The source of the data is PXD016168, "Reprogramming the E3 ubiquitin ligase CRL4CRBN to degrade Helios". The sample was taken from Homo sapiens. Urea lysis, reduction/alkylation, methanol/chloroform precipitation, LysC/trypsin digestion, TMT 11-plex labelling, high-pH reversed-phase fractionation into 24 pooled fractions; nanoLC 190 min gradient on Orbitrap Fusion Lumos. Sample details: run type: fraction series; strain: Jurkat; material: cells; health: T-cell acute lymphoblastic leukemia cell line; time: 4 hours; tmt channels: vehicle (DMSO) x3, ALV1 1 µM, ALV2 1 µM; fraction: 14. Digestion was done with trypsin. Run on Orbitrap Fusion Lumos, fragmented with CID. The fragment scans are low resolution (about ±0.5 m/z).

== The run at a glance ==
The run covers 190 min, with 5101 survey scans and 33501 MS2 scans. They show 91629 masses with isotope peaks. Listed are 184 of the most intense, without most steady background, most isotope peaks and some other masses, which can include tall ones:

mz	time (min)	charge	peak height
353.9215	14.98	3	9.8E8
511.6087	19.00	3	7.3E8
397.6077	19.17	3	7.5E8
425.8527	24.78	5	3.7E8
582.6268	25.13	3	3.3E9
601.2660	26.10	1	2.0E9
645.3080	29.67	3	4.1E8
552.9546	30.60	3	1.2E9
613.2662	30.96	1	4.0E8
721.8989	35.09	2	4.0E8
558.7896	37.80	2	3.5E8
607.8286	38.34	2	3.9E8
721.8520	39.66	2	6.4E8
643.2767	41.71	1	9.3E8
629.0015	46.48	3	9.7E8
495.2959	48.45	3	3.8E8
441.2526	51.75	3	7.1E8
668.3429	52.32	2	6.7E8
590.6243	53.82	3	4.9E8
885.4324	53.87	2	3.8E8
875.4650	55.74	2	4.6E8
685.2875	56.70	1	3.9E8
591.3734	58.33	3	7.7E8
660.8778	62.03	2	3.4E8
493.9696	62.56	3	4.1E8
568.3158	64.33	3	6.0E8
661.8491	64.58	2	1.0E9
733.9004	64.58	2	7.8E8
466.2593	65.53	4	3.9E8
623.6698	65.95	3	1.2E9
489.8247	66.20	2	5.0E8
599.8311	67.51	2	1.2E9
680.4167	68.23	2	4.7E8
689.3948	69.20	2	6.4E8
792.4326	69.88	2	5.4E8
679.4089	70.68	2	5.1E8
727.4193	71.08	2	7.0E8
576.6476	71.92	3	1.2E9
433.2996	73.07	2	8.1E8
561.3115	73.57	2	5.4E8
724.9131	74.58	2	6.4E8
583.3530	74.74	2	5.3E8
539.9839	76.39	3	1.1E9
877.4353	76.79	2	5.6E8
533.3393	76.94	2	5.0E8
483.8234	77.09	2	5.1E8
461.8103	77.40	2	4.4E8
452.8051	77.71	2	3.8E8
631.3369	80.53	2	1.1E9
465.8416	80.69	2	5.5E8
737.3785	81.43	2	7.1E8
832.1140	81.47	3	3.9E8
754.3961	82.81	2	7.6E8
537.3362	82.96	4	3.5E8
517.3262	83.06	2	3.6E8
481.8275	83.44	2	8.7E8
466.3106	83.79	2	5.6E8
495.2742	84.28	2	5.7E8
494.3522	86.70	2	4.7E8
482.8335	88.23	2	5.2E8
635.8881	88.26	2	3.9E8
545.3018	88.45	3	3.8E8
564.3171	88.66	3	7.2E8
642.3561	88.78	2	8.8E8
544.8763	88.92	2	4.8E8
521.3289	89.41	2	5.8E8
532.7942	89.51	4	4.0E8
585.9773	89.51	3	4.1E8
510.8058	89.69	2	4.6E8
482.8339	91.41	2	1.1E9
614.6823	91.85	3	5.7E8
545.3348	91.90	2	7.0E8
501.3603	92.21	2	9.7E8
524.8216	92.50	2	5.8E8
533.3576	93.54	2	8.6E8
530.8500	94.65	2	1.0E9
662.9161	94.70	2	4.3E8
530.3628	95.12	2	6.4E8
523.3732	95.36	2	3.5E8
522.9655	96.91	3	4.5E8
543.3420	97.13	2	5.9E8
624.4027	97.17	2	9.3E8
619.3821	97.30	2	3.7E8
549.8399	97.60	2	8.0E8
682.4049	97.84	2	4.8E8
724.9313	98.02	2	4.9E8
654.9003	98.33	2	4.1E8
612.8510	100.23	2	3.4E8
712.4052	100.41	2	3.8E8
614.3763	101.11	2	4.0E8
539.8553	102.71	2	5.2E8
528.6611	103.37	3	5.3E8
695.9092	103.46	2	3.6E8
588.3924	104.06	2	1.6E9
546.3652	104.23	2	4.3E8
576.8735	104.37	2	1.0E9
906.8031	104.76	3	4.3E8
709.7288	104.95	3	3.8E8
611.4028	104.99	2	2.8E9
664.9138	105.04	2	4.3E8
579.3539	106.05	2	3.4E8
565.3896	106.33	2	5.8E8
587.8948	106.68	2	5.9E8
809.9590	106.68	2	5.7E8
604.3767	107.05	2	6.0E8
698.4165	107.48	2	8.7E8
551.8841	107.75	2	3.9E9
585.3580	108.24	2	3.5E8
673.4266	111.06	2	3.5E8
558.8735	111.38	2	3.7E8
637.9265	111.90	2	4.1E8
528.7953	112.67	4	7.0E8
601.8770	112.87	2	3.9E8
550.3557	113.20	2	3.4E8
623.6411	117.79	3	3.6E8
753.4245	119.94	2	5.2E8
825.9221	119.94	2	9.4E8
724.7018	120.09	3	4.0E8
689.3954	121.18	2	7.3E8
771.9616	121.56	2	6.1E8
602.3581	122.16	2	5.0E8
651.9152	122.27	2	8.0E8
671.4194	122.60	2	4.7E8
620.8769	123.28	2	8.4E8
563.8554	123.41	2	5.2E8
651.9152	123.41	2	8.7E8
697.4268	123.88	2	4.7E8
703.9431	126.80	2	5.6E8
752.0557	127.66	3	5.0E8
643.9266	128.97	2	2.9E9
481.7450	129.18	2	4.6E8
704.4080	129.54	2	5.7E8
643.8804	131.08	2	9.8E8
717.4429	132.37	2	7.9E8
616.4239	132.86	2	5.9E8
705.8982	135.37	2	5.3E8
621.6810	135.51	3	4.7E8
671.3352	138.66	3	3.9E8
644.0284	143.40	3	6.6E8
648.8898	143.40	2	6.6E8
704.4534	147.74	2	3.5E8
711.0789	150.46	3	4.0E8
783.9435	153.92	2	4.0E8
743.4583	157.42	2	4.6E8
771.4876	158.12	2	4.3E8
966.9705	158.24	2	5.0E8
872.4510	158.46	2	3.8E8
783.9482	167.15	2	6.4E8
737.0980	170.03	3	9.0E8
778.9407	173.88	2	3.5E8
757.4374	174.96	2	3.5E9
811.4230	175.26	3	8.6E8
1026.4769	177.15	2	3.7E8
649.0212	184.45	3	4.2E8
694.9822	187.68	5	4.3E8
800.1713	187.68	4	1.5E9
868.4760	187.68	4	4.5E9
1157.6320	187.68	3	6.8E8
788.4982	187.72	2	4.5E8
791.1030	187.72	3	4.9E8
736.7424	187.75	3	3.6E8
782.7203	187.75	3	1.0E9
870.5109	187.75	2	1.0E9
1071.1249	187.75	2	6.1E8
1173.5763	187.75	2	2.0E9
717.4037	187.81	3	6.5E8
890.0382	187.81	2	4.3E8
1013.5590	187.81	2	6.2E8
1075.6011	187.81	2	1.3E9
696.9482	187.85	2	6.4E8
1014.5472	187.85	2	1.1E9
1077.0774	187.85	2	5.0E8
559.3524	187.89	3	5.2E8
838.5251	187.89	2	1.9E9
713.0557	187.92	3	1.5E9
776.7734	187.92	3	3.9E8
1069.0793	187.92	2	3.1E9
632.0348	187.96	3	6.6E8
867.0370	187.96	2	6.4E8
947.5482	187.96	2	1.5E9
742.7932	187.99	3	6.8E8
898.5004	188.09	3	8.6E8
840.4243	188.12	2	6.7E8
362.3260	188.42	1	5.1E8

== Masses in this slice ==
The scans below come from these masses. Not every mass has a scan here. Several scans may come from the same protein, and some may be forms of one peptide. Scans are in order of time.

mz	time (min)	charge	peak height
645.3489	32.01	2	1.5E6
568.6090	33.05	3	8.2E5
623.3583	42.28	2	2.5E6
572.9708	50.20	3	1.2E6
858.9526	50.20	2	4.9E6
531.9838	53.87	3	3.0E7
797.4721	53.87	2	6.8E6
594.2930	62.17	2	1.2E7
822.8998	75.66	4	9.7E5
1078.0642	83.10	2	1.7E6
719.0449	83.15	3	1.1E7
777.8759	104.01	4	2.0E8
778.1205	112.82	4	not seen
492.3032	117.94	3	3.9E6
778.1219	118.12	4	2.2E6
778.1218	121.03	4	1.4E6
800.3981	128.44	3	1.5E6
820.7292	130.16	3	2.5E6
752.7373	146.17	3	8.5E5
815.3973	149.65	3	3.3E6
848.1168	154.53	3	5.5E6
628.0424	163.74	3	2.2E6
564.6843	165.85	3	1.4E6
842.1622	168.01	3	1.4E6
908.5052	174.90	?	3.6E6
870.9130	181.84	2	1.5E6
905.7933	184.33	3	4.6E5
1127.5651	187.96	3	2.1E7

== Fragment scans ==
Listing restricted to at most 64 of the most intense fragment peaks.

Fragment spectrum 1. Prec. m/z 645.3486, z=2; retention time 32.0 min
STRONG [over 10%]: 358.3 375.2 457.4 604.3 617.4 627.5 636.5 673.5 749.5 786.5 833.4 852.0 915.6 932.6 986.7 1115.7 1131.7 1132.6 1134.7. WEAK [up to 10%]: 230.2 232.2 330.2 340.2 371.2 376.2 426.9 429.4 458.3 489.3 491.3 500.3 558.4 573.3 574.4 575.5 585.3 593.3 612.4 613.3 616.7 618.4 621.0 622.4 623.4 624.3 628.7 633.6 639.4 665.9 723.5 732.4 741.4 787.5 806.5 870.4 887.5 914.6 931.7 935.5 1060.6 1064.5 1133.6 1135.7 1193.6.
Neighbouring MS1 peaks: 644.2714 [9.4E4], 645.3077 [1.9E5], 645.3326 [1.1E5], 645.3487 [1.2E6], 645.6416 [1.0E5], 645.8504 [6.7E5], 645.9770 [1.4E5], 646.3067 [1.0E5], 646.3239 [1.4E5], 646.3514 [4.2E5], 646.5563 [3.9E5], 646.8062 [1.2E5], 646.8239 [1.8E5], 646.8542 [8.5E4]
Peak identities:
a1 330.2
b1 358.3
y3 375.2
y3 iso1 376.2
a2 429.4
b2 457.4
b2 iso1 458.3
b3 558.4
y5 617.4
y5 iso1 618.4
parent-18^2 636.5
b4 673.5
y6 732.4
b5 786.5
b5 iso1 787.5
y7 833.4
b6 915.6
y8 932.6
b7 986.7
b8 1115.7
Match: (+229.16)-QVTDLEAER
Certainty: 99%
From: TNFAIP3-interacting protein 1 (TNIP1, Q15025)

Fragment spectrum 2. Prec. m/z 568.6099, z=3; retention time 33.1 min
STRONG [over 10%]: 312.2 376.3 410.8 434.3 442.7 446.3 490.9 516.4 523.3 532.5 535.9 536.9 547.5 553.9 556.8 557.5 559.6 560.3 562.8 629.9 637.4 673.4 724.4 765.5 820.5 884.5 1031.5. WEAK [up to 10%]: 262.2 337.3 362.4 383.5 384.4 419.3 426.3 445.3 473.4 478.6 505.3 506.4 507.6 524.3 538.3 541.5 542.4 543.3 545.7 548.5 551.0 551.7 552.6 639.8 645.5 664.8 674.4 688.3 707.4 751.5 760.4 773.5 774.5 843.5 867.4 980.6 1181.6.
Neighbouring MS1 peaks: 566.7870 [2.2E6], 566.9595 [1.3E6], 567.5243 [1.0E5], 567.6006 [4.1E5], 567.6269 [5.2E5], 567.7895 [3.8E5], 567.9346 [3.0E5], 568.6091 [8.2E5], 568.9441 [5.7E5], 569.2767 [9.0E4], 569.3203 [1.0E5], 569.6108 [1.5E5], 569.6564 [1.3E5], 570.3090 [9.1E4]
Peak identities:
y4^2 262.2
y2 312.2
b5^2 410.8
y3 426.3
y7^2 442.7
b2 446.3
b6^2 490.9
y4-18 505.3
y4-17 506.4
y8^2 516.4
y4 523.3
y4 iso1 524.3
b3-17 543.3
b3 560.3
parent-18^3 562.8
y10^2 629.9
y5 637.4
b9^2 639.8
b4 673.4
b4 iso1 674.4
y6-17 707.4
y6 724.4
b11^2 765.5
b5 820.5
y7-17 867.4
y7 884.5
b6 980.6
y8 1031.5
b8 1181.6
Match: (+229.16)-TN(+0.98)NIFC(+57.02)SNPNHR
Certainty: 85%
Alternative assignments: (+229.16)-TNN(+0.98)IFC(+57.02)SNPNHR 10%
The site of the modification is ambiguous.
From: Protein PML (PML, P29590)

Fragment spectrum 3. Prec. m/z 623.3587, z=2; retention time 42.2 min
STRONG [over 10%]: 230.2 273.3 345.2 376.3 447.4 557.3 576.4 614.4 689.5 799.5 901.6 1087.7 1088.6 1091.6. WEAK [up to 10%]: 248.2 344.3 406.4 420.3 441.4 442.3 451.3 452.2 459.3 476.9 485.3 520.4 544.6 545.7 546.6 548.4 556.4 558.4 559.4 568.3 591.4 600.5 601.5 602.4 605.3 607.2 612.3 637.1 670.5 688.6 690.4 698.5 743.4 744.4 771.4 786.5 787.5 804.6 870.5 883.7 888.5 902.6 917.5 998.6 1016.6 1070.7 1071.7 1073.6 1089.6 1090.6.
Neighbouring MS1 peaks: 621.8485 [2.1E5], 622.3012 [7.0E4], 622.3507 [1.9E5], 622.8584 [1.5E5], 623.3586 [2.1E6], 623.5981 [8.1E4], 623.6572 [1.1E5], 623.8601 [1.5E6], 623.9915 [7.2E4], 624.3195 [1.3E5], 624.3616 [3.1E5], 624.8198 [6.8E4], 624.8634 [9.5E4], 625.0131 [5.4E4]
Peak identities:
b1 345.2
y1 376.3
y2 447.4
y6^2 451.3
b3 557.3
y3-17 559.4
y3 576.4
parent-18^2 614.4
b4 670.5
y4 689.5
y4 iso1 690.4
b5 799.5
y5 804.6
b6 870.5
y6 901.6
y6 iso1 902.6
Match: (+229.16)-DPDLEAK(+229.16)
Certainty: 99%
From: Probable ATP-dependent RNA helicase DDX49 (DDX49, Q9Y6V7)

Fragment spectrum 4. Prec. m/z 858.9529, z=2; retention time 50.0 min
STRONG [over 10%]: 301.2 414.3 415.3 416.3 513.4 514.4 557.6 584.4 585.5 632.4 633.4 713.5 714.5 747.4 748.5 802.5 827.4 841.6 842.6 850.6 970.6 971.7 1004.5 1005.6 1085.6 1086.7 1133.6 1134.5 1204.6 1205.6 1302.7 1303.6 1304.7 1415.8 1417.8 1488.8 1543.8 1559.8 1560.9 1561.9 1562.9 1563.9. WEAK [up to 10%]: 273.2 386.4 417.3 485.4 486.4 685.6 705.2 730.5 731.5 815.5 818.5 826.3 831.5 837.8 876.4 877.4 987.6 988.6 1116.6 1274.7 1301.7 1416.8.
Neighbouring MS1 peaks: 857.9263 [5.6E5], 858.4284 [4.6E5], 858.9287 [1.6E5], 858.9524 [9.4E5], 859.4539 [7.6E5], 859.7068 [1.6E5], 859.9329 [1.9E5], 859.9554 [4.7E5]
Peak identities:
a1 273.2
b1 301.2
a2 386.4
b2 414.3
b2 iso1 415.3
y3 416.3
a3 485.4
b3 513.4
b4 584.4
y5 632.4
a5 685.6
b5 713.5
y6-17 730.5
y6 747.4
b6 841.6
b6 iso1 842.6
y7 876.4
b7 970.6
y8-17 987.6
y8 1004.5
b8 1085.6
y9-17 1116.6
y9 1133.6
y10 1204.6
b10 1301.7
y11 1303.6
y12 1416.8
Match: (+229.16)-ALVAEQEDSEIQR
Certainty: 99%
From: Coiled-coil domain-containing protein 14 (CCDC14, Q49A88)

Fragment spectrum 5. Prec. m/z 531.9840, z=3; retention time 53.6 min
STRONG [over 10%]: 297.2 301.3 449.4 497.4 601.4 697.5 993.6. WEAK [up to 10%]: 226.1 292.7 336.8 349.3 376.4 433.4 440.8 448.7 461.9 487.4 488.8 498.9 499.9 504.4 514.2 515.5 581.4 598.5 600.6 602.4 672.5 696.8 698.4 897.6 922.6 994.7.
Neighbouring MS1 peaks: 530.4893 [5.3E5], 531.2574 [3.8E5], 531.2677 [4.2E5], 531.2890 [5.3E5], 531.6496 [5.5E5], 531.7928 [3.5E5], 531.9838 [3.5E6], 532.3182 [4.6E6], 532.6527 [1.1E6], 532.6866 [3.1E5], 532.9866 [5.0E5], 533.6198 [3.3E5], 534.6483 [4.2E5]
Peak identities:
b1 301.3
y4^2 336.8
y1 376.4
y6^2 449.4
b7^2 461.9
b8^2 497.4
y7^2 498.9
y2 504.4
b4 598.5
y3 601.4
y3 iso1 602.4
y4 672.5
b5 697.5
b5 iso1 698.4
y6 897.6
b7 922.6
b8 993.6
b8 iso1 994.7
Match: (+229.16)-AEPAVPQAPQK(+229.16)
Certainty: 99%
From: Myosin light chain 6B (MYL6B, P14649)

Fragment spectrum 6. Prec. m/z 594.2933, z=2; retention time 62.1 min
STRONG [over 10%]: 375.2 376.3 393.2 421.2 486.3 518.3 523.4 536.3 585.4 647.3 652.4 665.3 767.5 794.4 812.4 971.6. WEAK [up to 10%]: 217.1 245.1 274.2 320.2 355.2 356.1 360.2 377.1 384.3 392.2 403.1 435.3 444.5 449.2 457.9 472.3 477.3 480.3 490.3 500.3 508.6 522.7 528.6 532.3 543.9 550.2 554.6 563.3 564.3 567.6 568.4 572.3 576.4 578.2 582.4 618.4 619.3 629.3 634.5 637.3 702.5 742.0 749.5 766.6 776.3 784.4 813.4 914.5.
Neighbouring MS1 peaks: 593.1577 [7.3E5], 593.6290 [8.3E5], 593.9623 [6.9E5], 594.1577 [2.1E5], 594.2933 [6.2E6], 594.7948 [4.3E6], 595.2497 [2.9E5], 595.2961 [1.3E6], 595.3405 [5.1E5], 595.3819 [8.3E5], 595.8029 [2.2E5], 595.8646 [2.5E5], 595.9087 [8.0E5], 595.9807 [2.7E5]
Peak identities:
b2 217.1
b3 274.2
y4-18^2 375.2
y1 376.3
y1 iso1 377.1
a4 393.2
b4-18 403.1
b4 421.2
y5^2 457.9
y6^2 486.3
b5-18 518.3
y2 523.4
b5 536.3
y7^2 543.9
parent-18^2 585.4
y3-18 634.5
a6 637.3
b6-18 647.3
y3 652.4
b6 665.3
y4-18 749.5
y4 767.5
a7 784.4
b7-18 794.4
b7 812.4
b7 iso1 813.4
y5 914.5
y6 971.6
Match: TDGFDEFK(+229.16)
Certainty: 99%
From: Protein PML (PML, P29590)

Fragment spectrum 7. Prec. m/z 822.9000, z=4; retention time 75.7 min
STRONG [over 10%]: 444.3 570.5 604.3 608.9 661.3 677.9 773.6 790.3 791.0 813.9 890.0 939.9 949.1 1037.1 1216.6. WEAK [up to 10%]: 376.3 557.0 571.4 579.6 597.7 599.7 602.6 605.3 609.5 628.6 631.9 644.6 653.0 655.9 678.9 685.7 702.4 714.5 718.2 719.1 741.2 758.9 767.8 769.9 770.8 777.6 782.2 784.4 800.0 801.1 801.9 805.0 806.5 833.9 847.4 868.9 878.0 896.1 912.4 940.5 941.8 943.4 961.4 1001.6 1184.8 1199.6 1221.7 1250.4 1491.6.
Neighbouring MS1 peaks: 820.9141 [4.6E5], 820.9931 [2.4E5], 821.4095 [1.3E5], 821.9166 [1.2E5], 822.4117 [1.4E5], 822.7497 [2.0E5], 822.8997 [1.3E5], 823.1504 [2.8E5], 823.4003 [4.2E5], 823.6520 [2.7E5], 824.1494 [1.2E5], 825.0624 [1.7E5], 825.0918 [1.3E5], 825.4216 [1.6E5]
Peak identities:
y4 444.3
y5 604.3
y5 iso1 605.3
y11^2 608.9
b8^2 628.6
b9^2 677.9
y14-18^2 758.9
y14^2 767.8
y6 790.3
b11^2 791.0
y7 847.4
b13^2 878.0
y8-18 943.4
y8 961.4
b15^2 1001.6
b16^2 1037.1
y11 1216.6
b20^2 1221.7
Match: (+229.16)-SAK(+229.16)PQDAVVPESSSC(+57.02)APSANGWC(+57.02)PGDR
Certainty: 90%
From: Ubiquitin carboxyl-terminal hydrolase 36 (USP36, Q9P275)

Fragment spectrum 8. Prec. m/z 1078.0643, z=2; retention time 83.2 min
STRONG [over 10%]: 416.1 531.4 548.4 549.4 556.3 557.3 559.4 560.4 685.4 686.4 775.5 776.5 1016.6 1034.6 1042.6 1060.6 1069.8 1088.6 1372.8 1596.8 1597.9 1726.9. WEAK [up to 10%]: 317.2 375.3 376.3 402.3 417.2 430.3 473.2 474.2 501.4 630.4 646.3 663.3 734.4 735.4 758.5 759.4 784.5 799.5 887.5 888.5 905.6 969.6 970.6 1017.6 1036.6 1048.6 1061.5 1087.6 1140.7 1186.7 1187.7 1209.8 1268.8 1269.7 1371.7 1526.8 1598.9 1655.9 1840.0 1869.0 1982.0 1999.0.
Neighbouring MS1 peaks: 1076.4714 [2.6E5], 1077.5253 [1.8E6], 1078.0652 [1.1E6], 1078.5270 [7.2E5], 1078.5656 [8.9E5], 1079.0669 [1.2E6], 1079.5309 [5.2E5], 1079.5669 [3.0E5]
Peak identities:
b1 317.2
a2 402.3
y5 501.4
a3 531.4
b3 559.4
b3 iso1 560.4
y6 630.4
y13^2 686.4
y7 759.4
b5 784.5
y8 887.5
b7 969.6
y9 1016.6
y9 iso1 1017.6
y10 1087.6
y11 1186.7
b10 1268.8
y13 1371.7
y15 1596.8
a16 1840.0
Match: (+229.16)-SLEPQGQVAEQEEAAALR
Certainty: 99%
From: Protein mono-ADP-ribosyltransferase PARP10 (PARP10, Q53GL7)

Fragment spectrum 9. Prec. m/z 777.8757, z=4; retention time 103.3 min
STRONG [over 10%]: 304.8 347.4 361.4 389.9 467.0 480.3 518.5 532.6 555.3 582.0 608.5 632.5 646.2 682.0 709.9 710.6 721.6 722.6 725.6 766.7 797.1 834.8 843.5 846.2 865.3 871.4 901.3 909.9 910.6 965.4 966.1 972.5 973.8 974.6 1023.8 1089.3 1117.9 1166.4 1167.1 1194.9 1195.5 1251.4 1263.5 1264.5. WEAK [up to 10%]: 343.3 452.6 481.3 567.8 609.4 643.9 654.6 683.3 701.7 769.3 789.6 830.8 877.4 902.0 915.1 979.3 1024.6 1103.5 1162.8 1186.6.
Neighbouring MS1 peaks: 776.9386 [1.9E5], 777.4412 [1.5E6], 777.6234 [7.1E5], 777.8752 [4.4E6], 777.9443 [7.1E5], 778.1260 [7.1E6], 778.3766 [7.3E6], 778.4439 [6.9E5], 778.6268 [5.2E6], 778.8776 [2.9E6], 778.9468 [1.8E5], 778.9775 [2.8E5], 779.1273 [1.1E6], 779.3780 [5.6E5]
Peak identities:
b3^2 304.8
b1 or y3-18 343.3
y3 361.4
b5^2 389.9
b7^2 467.0
b2 480.3
b2 iso1 481.3
b8^2 532.6
y5 555.3
b9^2 582.0
b3 608.5
b3 iso1 609.4
y10^2 632.5
b10^2 646.2
y11^2 682.0
b11^2 709.9
b4 721.6
b4 iso1 722.6
y12^2 725.6
b12^2 766.7
y13^2 789.6
y21^3 797.1
b13^2 830.8
y22^3 834.8
y7 843.5
y14^2 846.2
b14-18^2 865.3
y23^3 877.4
y15^2 909.9
y8 972.5
y17^2 1023.8
y18^2 1089.3
y9 1103.5
y19^2 1117.9
b9 1162.8
y20^2 1166.4
y21^2 1194.9
y22^2 1251.4
y10 1263.5
y10 iso1 1264.5
Match: (+229.16)-IHQIGPGMVQQIQSVC(+57.02)MEC(+57.02)QGHGER
Certainty: 99%
From: DnaJ homolog subfamily A member 1 (DNAJA1, P31689)

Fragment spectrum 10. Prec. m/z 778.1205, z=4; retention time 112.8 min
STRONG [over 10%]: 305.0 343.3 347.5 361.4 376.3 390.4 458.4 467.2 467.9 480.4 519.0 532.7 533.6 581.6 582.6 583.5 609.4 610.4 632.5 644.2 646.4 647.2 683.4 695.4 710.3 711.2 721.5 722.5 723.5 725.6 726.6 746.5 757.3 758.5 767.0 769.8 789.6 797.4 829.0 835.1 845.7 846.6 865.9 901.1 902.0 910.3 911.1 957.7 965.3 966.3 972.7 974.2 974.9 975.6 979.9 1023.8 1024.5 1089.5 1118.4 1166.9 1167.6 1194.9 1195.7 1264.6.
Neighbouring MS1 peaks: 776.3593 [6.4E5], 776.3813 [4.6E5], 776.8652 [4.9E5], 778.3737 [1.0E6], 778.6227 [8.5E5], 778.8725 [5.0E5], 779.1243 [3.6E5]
Against scan 9, the neutral mass is about 0.98 Da heavier. Recurring here: that scan's b11^2, b12^2, y10^2, y12^2, y13^2, y15^2, y17^2 and y21^2.
Peak identities:
b1 343.3
b5^2 390.4
b2 480.4
b8^2 532.7
b9^2 582.6
b3 609.4
b3 iso1 610.4
y10^2 632.5
b10^2 646.4
y6 683.4
b11^2 710.3
b4 722.5
b4 iso1 723.5
y12^2 725.6
b12^2 767.0
y13^2 789.6
y15-18^2 901.1
y15^2 910.3
y16^2 974.2
y17^2 1023.8
y21^2 1194.9
Match: (+229.16)-IHQ(+0.98)IGPGMVQQIQSVC(+57.02)MEC(+57.02)QGHGER
Certainty: 95%
From: DnaJ homolog subfamily A member 1 (DNAJA1, P31689)

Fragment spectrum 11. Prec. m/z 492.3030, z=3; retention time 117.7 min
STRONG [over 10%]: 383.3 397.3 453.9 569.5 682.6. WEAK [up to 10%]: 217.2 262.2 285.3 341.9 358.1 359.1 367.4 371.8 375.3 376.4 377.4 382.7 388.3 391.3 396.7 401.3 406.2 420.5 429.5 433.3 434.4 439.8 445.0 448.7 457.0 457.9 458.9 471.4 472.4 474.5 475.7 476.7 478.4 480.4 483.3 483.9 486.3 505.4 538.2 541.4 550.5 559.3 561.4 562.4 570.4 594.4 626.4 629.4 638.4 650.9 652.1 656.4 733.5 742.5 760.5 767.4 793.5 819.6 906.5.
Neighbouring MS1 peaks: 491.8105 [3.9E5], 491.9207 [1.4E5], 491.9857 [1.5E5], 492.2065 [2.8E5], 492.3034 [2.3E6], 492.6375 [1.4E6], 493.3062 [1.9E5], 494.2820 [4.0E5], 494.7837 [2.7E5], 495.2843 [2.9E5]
Peak identities:
y5^2 285.3
y3-18 383.3
b5^2 397.3
b6-18^2 445.0
b6^2 453.9
y8^2 458.9
b3-18 541.4
y5 569.5
y5 iso1 570.4
b9^2 594.4
b4 656.4
y6 682.6
b5 793.5
Match: (+229.16)-ELSPHLPALIR
Certainty: 99%
From: Ski oncogene (SKI, P12755)

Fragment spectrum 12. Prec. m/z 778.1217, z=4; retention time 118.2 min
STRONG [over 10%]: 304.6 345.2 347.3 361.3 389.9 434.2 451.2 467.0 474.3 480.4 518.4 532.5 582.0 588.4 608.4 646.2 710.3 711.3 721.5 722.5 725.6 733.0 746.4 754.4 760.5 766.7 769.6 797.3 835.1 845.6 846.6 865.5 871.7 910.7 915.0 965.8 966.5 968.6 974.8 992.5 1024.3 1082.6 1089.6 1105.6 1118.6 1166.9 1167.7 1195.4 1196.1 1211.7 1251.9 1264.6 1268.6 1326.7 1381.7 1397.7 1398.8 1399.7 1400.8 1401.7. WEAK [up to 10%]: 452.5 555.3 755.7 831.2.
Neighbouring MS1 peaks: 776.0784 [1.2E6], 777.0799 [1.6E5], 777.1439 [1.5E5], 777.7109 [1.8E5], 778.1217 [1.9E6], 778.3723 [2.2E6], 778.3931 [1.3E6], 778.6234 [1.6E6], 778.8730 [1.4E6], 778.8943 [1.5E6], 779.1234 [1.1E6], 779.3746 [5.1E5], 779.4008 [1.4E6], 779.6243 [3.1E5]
Peak identities:
y3 361.3
b5^2 389.9
b7^2 467.0
b2 480.4
b8^2 532.5
y5 555.3
b9^2 582.0
b3 608.4
b10^2 646.2
b11^2 710.3
b4 721.5
b4 iso1 722.5
b5-18 760.5
b12^2 766.7
y21^3 797.3
y22^3 835.1
y14^2 846.6
y15^2 910.7
y16^2 974.8
y17^2 1024.3
y18^2 1089.6
y20^2 1166.9
y21^2 1195.4
y22^2 1251.9
y10 1264.6
b11-18 1400.8
b11-18 iso1 1401.7
Match: (+229.16)-IHQIGPGMVQQIQSVC(+57.02)MEC(+57.02)Q(+0.98)GHGER
Certainty: 30%
Alternative assignments: (+229.16)-IHQIGPGMVQQ(+0.98)IQSVC(+57.02)MEC(+57.02)QGHGER 30%; (+229.16)-IHQIGPGMVQ(+0.98)QIQSVC(+57.02)MEC(+57.02)QGHGER 20%; (+229.16)-IHQIGPGMVQQIQ(+0.98)SVC(+57.02)MEC(+57.02)QGHGER 10%
The site of the modification is ambiguous.
From: DnaJ homolog subfamily A member 1 (DNAJA1, P31689)

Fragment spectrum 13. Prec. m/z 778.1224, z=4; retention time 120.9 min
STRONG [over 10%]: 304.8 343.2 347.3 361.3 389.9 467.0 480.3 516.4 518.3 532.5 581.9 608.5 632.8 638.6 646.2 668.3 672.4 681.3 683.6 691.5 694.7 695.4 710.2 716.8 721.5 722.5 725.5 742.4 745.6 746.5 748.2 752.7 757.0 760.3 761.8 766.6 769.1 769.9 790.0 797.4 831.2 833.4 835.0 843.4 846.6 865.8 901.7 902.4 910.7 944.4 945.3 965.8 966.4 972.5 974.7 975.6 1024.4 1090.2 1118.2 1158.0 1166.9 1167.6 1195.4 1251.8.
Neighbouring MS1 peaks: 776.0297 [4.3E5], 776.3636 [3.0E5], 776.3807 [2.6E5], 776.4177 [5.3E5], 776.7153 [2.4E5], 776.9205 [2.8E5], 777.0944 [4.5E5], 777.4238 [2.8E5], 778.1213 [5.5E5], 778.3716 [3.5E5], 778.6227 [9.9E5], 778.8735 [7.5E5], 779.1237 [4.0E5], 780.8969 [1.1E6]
The same precursor as scan 10, but 8 min later. A modification may sit on another residue here, which would move the fragments between the two sites. Shared peaks include that scan's b10^2, b11^2, b12^2, y6, y12^2, y13^2, y15^2 and y16^2.
Peak identities:
b3^2 304.8
b1 or y3-18 343.2
y3 361.3
b5^2 389.9
b7^2 467.0
b2 480.3
b8^2 532.5
b9^2 581.9
b3 608.5
b10^2 646.2
y6 683.6
b11^2 710.2
b4 721.5
b4 iso1 722.5
y12^2 725.5
b12^2 766.6
y13^2 790.0
y21^3 797.4
b13^2 831.2
y22^3 835.0
y7 843.4
y14^2 846.6
b14-18^2 865.8
y15^2 910.7
y8 972.5
y16^2 974.7
y17^2 1024.4
y19^2 1118.2
y20^2 1166.9
y21^2 1195.4
y22^2 1251.8
Match: (+229.16)-IHQIGPGMVQQIQ(+0.98)SVC(+57.02)MEC(+57.02)QGHGER
Certainty: 75%
Alternative assignments: (+229.16)-IHQIGPGMVQQ(+0.98)IQSVC(+57.02)MEC(+57.02)QGHGER 10%; (+229.16)-IHQIGPGMVQ(+0.98)QIQSVC(+57.02)MEC(+57.02)QGHGER 5%
The site of the modification is ambiguous.
From: DnaJ homolog subfamily A member 1 (DNAJA1, P31689)

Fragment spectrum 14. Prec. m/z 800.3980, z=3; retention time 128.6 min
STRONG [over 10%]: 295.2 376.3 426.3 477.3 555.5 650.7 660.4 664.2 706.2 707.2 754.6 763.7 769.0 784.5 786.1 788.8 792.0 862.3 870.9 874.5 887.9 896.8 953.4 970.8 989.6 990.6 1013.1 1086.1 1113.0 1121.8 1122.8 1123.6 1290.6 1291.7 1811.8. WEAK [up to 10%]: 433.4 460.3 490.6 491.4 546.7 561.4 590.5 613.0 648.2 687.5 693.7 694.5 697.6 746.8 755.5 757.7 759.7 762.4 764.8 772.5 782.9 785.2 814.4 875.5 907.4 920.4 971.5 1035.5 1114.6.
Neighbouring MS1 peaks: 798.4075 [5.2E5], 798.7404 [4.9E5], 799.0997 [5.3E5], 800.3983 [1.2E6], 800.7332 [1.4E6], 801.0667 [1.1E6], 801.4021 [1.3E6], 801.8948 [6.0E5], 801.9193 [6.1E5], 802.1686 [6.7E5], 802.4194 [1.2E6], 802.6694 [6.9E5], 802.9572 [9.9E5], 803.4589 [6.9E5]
Peak identities:
y3^2 295.2
y1 376.3
y5^2 426.3
y2 433.4
b2 460.3
y7^2 555.5
b3 561.4
y8^2 613.0
b4 660.4
y4-17 687.5
y9^2 706.2
y10-18^2 754.6
y10^2 763.7
b6 874.5
b6 iso1 875.5
b13-18^2 896.8
y14^2 970.8
b7-18 971.5
b7 989.6
b9 1290.6
Match: (+229.16)-TETVVDDWDEEFDRGK(+229.16)
Certainty: 99%
From: Ubiquitin carboxyl-terminal hydrolase 36 (USP36, Q9P275)

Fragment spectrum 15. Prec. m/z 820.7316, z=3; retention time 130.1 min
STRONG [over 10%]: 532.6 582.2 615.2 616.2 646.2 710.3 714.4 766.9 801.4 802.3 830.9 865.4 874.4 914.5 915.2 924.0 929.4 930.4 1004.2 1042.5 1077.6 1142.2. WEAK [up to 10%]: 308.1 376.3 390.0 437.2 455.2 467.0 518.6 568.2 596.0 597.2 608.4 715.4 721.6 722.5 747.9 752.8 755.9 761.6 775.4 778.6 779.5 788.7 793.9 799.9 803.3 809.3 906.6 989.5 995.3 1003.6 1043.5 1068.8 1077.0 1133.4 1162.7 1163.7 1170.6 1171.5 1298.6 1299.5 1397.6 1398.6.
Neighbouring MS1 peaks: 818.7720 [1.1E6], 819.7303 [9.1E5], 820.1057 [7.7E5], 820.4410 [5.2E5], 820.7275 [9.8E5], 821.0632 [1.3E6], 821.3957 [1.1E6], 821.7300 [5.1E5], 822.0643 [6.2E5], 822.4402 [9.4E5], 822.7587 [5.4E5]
Compared with scan 9, the neutral mass is about 648.30 Da lighter. Recurring here: that scan's b7^2, b8^2, b9, b9^2, b10^2, b11^2, b12^2 and b13^2. Shifted by that mass: scan 9's y9 to 455.2 (y3 here), y10 to 615.2 (y4 here).
Peak identities:
y2 308.1
b5^2 390.0
y3-18 437.2
y3 455.2
b7^2 467.0
b8^2 532.6
b9^2 582.2
b3 608.4
y4 615.2
y4 iso1 616.2
b10^2 646.2
b11^2 710.3
y5 714.4
b4 721.6
b4 iso1 722.5
b5-17 761.6
b12^2 766.9
b5 778.6
y6 801.4
y6 iso1 802.3
b13^2 830.9
b14-18^2 865.4
b14^2 874.4
b15-18^2 or b7-18 914.5
b15^2 924.0
y7 929.4
y7 iso1 930.4
b16^2 1003.6
y8 1042.5
y8 iso1 1043.5
b9 1162.7
b9 iso1 1163.7
y9 1170.6
y9 iso1 1171.5
y10 1298.6
y10 iso1 1299.5
y11 1397.6
y11 iso1 1398.6
Match: (+229.16)-IHQIGPGMVQQIQSVC(+57.02)M(+15.99)EC(+57.02)
Certainty: 99%
From: DnaJ homolog subfamily A member 1 (DNAJA1, P31689)

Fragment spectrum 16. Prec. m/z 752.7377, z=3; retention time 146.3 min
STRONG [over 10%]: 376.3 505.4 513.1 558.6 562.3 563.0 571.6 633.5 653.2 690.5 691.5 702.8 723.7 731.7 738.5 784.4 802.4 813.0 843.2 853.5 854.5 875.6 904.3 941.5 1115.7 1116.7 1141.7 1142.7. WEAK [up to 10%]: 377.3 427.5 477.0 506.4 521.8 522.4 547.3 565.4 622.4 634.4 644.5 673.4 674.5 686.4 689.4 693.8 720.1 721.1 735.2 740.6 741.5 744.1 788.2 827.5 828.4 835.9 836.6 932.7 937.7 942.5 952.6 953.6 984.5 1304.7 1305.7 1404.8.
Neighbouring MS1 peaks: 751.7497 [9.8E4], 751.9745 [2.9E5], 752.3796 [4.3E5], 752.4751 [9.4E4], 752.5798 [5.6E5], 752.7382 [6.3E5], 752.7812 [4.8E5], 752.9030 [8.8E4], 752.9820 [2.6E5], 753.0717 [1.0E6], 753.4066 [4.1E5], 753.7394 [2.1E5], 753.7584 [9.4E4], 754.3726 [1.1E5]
Peak identities:
y1 376.3
y1 iso1 377.3
y5^2 427.5
y6^2 477.0
y2 505.4
y2 iso1 506.4
b7-18^2 513.1
b7^2 521.8
y7^2 558.6
b8-18^2 562.3
b8^2 571.6
y3 633.5
y3 iso1 634.4
b9^2 653.2
y4-17 673.4
y4 690.5
y4 iso1 691.5
b10^2 702.8
b11^2 784.4
b5 827.5
b5 iso1 828.4
y5-17 836.6
y5 853.5
y5 iso1 854.5
y6 952.6
y7 1115.7
b8 1141.7
b8 iso1 1142.7
b9 1304.7
Match: (+229.16)-SYYAINTVYVYGQEK(+229.16)
Certainty: 99%
From: Mitochondrial Rho GTPase 1 (RHOT1, Q8IXI2)

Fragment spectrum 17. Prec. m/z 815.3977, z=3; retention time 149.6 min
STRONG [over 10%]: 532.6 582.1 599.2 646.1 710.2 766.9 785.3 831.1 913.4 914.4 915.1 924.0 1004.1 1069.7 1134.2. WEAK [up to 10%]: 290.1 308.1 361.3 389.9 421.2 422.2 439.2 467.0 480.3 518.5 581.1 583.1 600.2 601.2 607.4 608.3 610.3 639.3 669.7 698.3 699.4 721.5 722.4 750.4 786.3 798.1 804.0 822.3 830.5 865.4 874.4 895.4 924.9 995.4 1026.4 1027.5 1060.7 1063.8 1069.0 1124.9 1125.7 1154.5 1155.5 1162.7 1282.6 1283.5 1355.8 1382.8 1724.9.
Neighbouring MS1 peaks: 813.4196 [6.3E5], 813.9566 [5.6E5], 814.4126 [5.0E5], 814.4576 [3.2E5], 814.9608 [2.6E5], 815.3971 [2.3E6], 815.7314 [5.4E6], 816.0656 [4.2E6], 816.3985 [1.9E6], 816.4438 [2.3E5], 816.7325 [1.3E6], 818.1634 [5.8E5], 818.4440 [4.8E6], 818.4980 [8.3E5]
Against scan 15, the neutral mass is about 16.00 Da lighter. The peaks in common include that scan's b9^2, b10^2, b11^2, b12^2, b13^2, b14^2, b15^2 and y2. Shifted by that mass: that scan's y3 to 439.2, y4 to 599.2, y5 to 698.3, y6 to 785.3, y7 to 913.4.
Peak identities:
y2-18 290.1
y2 308.1
b5^2 389.9
y3-18 421.2
y3-18 iso1 422.2
y3 439.2
b7^2 467.0
b2 480.3
b8^2 532.6
y4-18 581.1
b9^2 582.1
y4 599.2
y4 iso1 600.2
b10^2 646.1
y5 698.3
y5 iso1 699.4
b11^2 710.2
b4 721.5
b12^2 766.9
y6 785.3
y6 iso1 786.3
b13^2 830.5
b14^2 874.4
y7 913.4
b7-18 or b15-18^2 914.4
b15^2 924.0
y8 1026.4
y8 iso1 1027.5
b17^2 1069.0
y9 1154.5
b9 1162.7
y10 1282.6
Match: (+229.16)-IHQIGPGMVQQIQSVC(+57.02)MEC(+57.02)
Certainty: 99%
From: DnaJ homolog subfamily A member 1 (DNAJA1, P31689)

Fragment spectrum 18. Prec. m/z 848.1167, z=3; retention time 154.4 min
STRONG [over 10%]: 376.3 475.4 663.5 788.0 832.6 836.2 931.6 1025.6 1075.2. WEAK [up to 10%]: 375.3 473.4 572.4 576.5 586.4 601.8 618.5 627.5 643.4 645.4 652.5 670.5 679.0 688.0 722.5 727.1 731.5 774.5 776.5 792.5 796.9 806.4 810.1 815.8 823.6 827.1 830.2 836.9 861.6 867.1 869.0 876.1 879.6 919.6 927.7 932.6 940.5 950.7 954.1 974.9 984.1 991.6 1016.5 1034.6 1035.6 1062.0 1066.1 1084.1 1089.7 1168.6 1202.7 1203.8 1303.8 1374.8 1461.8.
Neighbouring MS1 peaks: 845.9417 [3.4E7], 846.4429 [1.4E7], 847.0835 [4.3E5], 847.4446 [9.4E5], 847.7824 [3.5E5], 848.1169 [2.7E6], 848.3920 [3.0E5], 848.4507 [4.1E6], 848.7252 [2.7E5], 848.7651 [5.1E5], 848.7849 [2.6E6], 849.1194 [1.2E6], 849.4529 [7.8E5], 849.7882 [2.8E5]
Peak identities:
y1 376.3
y2 475.4
y3 576.5
b10^2 652.5
y4 663.5
b11-18^2 679.0
b11^2 688.0
b12-18^2 722.5
b12^2 731.5
b13-18^2 788.0
y5 792.5
b14^2 832.6
b15-18^2 867.1
y6 879.6
y16-18^2 919.6
b16-18^2 931.6
b16^2 940.5
y7 950.7
b17^2 984.1
b18-18^2 1025.6
b18^2 1034.6
b19-18^2 1075.2
b8 1089.7
b9 1202.7
b9 iso1 1203.8
b10 1303.8
b11 1374.8
b12 1461.8
Match: (+229.16)-ENITSDSLLTASMASESTVK(+229.16)
Certainty: 99%
From: WD repeat-containing protein 44 (WDR44, Q5JSH3)

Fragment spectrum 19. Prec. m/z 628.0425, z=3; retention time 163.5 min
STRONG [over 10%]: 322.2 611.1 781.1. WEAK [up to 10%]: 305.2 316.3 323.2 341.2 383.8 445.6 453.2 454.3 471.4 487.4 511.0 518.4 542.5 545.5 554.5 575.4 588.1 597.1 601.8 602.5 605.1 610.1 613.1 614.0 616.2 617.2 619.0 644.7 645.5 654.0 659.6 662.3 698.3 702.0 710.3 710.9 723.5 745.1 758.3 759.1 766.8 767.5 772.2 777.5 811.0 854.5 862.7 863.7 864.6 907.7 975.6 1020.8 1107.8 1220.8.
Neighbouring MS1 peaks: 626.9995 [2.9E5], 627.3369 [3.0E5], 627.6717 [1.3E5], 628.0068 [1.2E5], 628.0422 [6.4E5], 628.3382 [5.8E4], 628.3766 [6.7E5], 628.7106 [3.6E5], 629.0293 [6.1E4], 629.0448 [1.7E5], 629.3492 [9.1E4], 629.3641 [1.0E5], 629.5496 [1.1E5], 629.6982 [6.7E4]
Peak identities:
y2 322.2
b4^2 341.2
b6^2 454.3
b7^2 511.0
b8^2 554.5
b9^2 611.1
y5 662.3
b11^2 723.5
y13-18^2 767.5
b12-18^2 772.2
b12^2 781.1
b13^2 854.5
y7 862.7
y7 iso1 863.7
b7 1020.8
b9 1220.8
Match: (+229.16)-TRPPLLISLPQDFR
Certainty: 99%
From: Partitioning defective 6 homolog alpha (PARD6A, Q9NPB6)

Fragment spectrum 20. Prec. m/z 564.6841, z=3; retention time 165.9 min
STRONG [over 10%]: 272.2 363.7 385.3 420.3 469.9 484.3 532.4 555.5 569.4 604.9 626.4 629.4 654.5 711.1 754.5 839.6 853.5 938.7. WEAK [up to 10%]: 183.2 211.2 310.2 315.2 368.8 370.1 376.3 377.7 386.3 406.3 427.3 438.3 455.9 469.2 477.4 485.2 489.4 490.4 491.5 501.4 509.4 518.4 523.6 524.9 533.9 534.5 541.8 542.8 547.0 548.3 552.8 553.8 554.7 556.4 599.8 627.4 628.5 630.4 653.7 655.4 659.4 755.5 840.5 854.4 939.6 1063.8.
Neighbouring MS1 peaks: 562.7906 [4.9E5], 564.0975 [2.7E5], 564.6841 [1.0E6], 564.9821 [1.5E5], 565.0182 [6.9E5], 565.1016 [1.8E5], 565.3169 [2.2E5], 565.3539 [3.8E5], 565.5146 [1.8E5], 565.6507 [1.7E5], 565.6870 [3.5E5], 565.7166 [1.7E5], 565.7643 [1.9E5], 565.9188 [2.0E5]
Peak identities:
y2 272.2
b5^2 363.7
y7^2 377.7
y3 385.3
y3 iso1 386.3
b6^2 420.3
y8^2 427.3
b7^2 469.9
y4 484.3
y4 iso1 485.2
b3 501.4
y10^2 532.4
b8^2 533.9
y5 555.5
y5 iso1 556.4
b9^2 569.4
b10^2 604.9
y6 626.4
y6 iso1 627.4
b4 629.4
b4 iso1 630.4
b11^2 654.5
b12^2 711.1
y7 754.5
y7 iso1 755.5
b6 839.6
b6 iso1 840.5
y8 853.5
y8 iso1 854.4
b7 938.7
b7 iso1 939.6
y10 1063.8
Match: (+229.16)-ASLQPLVQAAVLPR
Certainty: 99%
From: Protein PML (PML, P29590)

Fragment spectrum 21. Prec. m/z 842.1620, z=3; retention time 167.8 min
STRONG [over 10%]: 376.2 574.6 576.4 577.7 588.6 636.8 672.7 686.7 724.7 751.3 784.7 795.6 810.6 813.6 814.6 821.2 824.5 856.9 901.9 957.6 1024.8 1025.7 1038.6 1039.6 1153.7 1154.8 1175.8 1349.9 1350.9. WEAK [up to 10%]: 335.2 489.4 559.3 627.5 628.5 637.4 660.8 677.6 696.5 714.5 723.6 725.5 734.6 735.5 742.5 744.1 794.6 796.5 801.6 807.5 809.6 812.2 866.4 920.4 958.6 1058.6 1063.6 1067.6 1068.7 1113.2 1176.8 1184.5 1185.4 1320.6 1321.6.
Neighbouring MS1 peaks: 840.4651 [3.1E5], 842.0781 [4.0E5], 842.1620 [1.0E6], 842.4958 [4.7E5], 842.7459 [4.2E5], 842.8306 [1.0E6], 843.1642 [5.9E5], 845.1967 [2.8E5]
Peak identities:
y1 376.2
y2 489.4
y3-17 559.3
y3 576.4
y8^2 577.7
b10^2 588.6
b4 627.5
b11^2 636.8
b12-18^2 677.6
b12^2 686.7
b5-18 696.5
b5 714.5
y4 723.6
y11^2 744.1
b14^2 784.7
y5 794.6
b6-18 795.6
b6 813.6
b6 iso1 814.6
y14^2 or b15-18^2 856.9
b15^2 866.4
b16^2 901.9
y6 957.6
y6 iso1 958.6
b9 1038.6
b9 iso1 1039.6
y8 1153.7
b10 1175.8
b10 iso1 1176.8
y10 1349.9
Match: (+229.16)-AVVQSVPGAHPVPVYAFSIK(+229.16)
Certainty: 99%
From: Protein PML (PML, P29590)

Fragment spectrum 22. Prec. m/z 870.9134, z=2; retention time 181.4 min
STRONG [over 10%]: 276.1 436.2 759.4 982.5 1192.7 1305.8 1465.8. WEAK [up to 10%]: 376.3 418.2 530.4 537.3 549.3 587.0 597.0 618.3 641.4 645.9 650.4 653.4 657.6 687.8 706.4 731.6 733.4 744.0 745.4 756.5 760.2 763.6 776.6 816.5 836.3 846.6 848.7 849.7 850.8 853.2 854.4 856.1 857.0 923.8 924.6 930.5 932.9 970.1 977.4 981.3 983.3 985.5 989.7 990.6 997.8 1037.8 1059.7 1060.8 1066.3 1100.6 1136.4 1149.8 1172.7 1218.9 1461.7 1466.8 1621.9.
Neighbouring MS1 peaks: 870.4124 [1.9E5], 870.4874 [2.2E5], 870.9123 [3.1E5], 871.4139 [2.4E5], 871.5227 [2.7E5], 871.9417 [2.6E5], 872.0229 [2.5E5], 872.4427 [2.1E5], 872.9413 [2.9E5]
Peak identities:
y2 276.1
y3-18 418.2
y3 436.2
y4 549.3
b3 641.4
b4 756.5
y6 759.4
b6 982.5
y8 985.5
y9 1100.6
b8 1192.7
b9 1305.8
b10 1465.8
b10 iso1 1466.8
Match: (+229.16)-TFYDPEPILC(+57.02)PC(+57.02)
Certainty: 99%
From: Melanoma antigen preferentially expressed in tumors (PRAME, P78395)

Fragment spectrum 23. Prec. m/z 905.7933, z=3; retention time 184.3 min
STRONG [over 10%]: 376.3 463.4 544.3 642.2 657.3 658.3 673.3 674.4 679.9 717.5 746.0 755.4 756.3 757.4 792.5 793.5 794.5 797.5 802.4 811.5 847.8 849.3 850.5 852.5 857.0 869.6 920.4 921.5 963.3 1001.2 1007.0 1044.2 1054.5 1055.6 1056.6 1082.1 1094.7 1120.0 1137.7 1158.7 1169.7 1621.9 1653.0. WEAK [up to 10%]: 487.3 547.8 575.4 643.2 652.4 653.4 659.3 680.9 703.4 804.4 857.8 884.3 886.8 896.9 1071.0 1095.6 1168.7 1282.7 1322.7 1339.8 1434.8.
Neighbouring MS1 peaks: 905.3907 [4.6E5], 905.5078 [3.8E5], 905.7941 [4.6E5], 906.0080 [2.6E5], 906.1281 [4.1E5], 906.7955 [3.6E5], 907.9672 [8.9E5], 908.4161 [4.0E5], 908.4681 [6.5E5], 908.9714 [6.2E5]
Peak identities:
y1 376.3
y2-17 487.3
y7^2 547.8
y3 575.4
b10-18^2 679.9
y4 703.4
b11^2 717.5
b12^2 746.0
b13-18^2 802.4
b13^2 811.5
y5 or b6 850.5
b16^2 1007.0
b17^2 1071.0
y7 1094.7
y7 iso1 1095.6
y9 1282.7
y10-17 1322.7
y10 1339.8
b13 1621.9
Match: (+229.16)-ESPLGHFESYGGMPFFQAQK(+229.16)
Certainty: 90%
From: Serine-rich coiled-coil domain-containing protein 2 (CCSER2, Q9H7U1)

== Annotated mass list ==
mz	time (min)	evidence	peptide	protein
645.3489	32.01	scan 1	(+229.16)-QVTDLEAER	TNIP1
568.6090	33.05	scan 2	(+229.16)-TN(+0.98)NIFC(+57.02)SNPNHR (site uncertain)	PML
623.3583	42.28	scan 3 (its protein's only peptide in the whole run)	(+229.16)-DPDLEAK(+229.16)	DDX49 (rests on one peptide)
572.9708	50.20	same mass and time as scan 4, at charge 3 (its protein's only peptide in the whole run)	(+229.16)-ALVAEQEDSEIQR	CCDC14 (rests on one peptide)
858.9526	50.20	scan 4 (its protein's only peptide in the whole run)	(+229.16)-ALVAEQEDSEIQR	CCDC14 (rests on one peptide)
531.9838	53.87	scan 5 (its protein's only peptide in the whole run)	(+229.16)-AEPAVPQAPQK(+229.16)	MYL6B (rests on one peptide)
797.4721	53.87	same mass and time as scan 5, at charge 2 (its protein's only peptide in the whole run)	(+229.16)-AEPAVPQAPQK(+229.16)	MYL6B (rests on one peptide)
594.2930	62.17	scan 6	TDGFDEFK(+229.16)	PML
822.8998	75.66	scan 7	(+229.16)-SAK(+229.16)PQDAVVPESSSC(+57.02)APSANGWC(+57.02)PGDR	USP36
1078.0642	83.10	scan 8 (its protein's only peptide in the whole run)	(+229.16)-SLEPQGQVAEQEEAAALR	PARP10 (rests on one peptide)
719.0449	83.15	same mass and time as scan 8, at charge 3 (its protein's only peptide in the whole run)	(+229.16)-SLEPQGQVAEQEEAAALR	PARP10 (rests on one peptide)
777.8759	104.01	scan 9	(+229.16)-IHQIGPGMVQQIQSVC(+57.02)MEC(+57.02)QGHGER	DNAJA1
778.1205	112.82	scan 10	(+229.16)-IHQ(+0.98)IGPGMVQQIQSVC(+57.02)MEC(+57.02)QGHGER	DNAJA1
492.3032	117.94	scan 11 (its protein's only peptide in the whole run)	(+229.16)-ELSPHLPALIR	SKI (rests on one peptide)
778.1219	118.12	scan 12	(+229.16)-IHQIGPGMVQQIQSVC(+57.02)MEC(+57.02)Q(+0.98)GHGER (site uncertain)	DNAJA1
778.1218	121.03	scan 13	(+229.16)-IHQIGPGMVQQIQ(+0.98)SVC(+57.02)MEC(+57.02)QGHGER (site uncertain)	DNAJA1
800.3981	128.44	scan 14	(+229.16)-TETVVDDWDEEFDRGK(+229.16)	USP36
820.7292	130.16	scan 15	(+229.16)-IHQIGPGMVQQIQSVC(+57.02)M(+15.99)EC(+57.02)	DNAJA1
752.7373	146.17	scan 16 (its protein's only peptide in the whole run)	(+229.16)-SYYAINTVYVYGQEK(+229.16)	RHOT1 (rests on one peptide)
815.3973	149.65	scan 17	(+229.16)-IHQIGPGMVQQIQSVC(+57.02)MEC(+57.02)	DNAJA1
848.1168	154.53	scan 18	(+229.16)-ENITSDSLLTASMASESTVK(+229.16)	WDR44
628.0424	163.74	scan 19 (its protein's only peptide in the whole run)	(+229.16)-TRPPLLISLPQDFR	PARD6A (rests on one peptide)
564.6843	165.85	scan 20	(+229.16)-ASLQPLVQAAVLPR	PML
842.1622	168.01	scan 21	(+229.16)-AVVQSVPGAHPVPVYAFSIK(+229.16)	PML
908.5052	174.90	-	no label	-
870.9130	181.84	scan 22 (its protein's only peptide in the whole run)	(+229.16)-TFYDPEPILC(+57.02)PC(+57.02)	PRAME (rests on one peptide)
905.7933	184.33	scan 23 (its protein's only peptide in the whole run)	(+229.16)-ESPLGHFESYGGMPFFQAQK(+229.16)	CCSER2 (rests on one peptide)
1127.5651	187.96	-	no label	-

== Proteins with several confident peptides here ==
- Scans 2, 6, 20 and 21: 4 peptides of Protein PML (PML, P29590). These scans cover residues 184-195, 373-380, 441-460 and 779-792 of its 882 residues.
- Scans 7 and 14: 2 peptides of Ubiquitin carboxyl-terminal hydrolase 36 (USP36, Q9P275). These scans cover residues 980-1006 and 1065-1080 of its 1123 residues.
- Scans 9, 10, 12, 13, 15 and 17: 2 peptides of DnaJ homolog subfamily A member 1 (DNAJA1, P31689). These scans cover residues 162-186 of its 397 residues.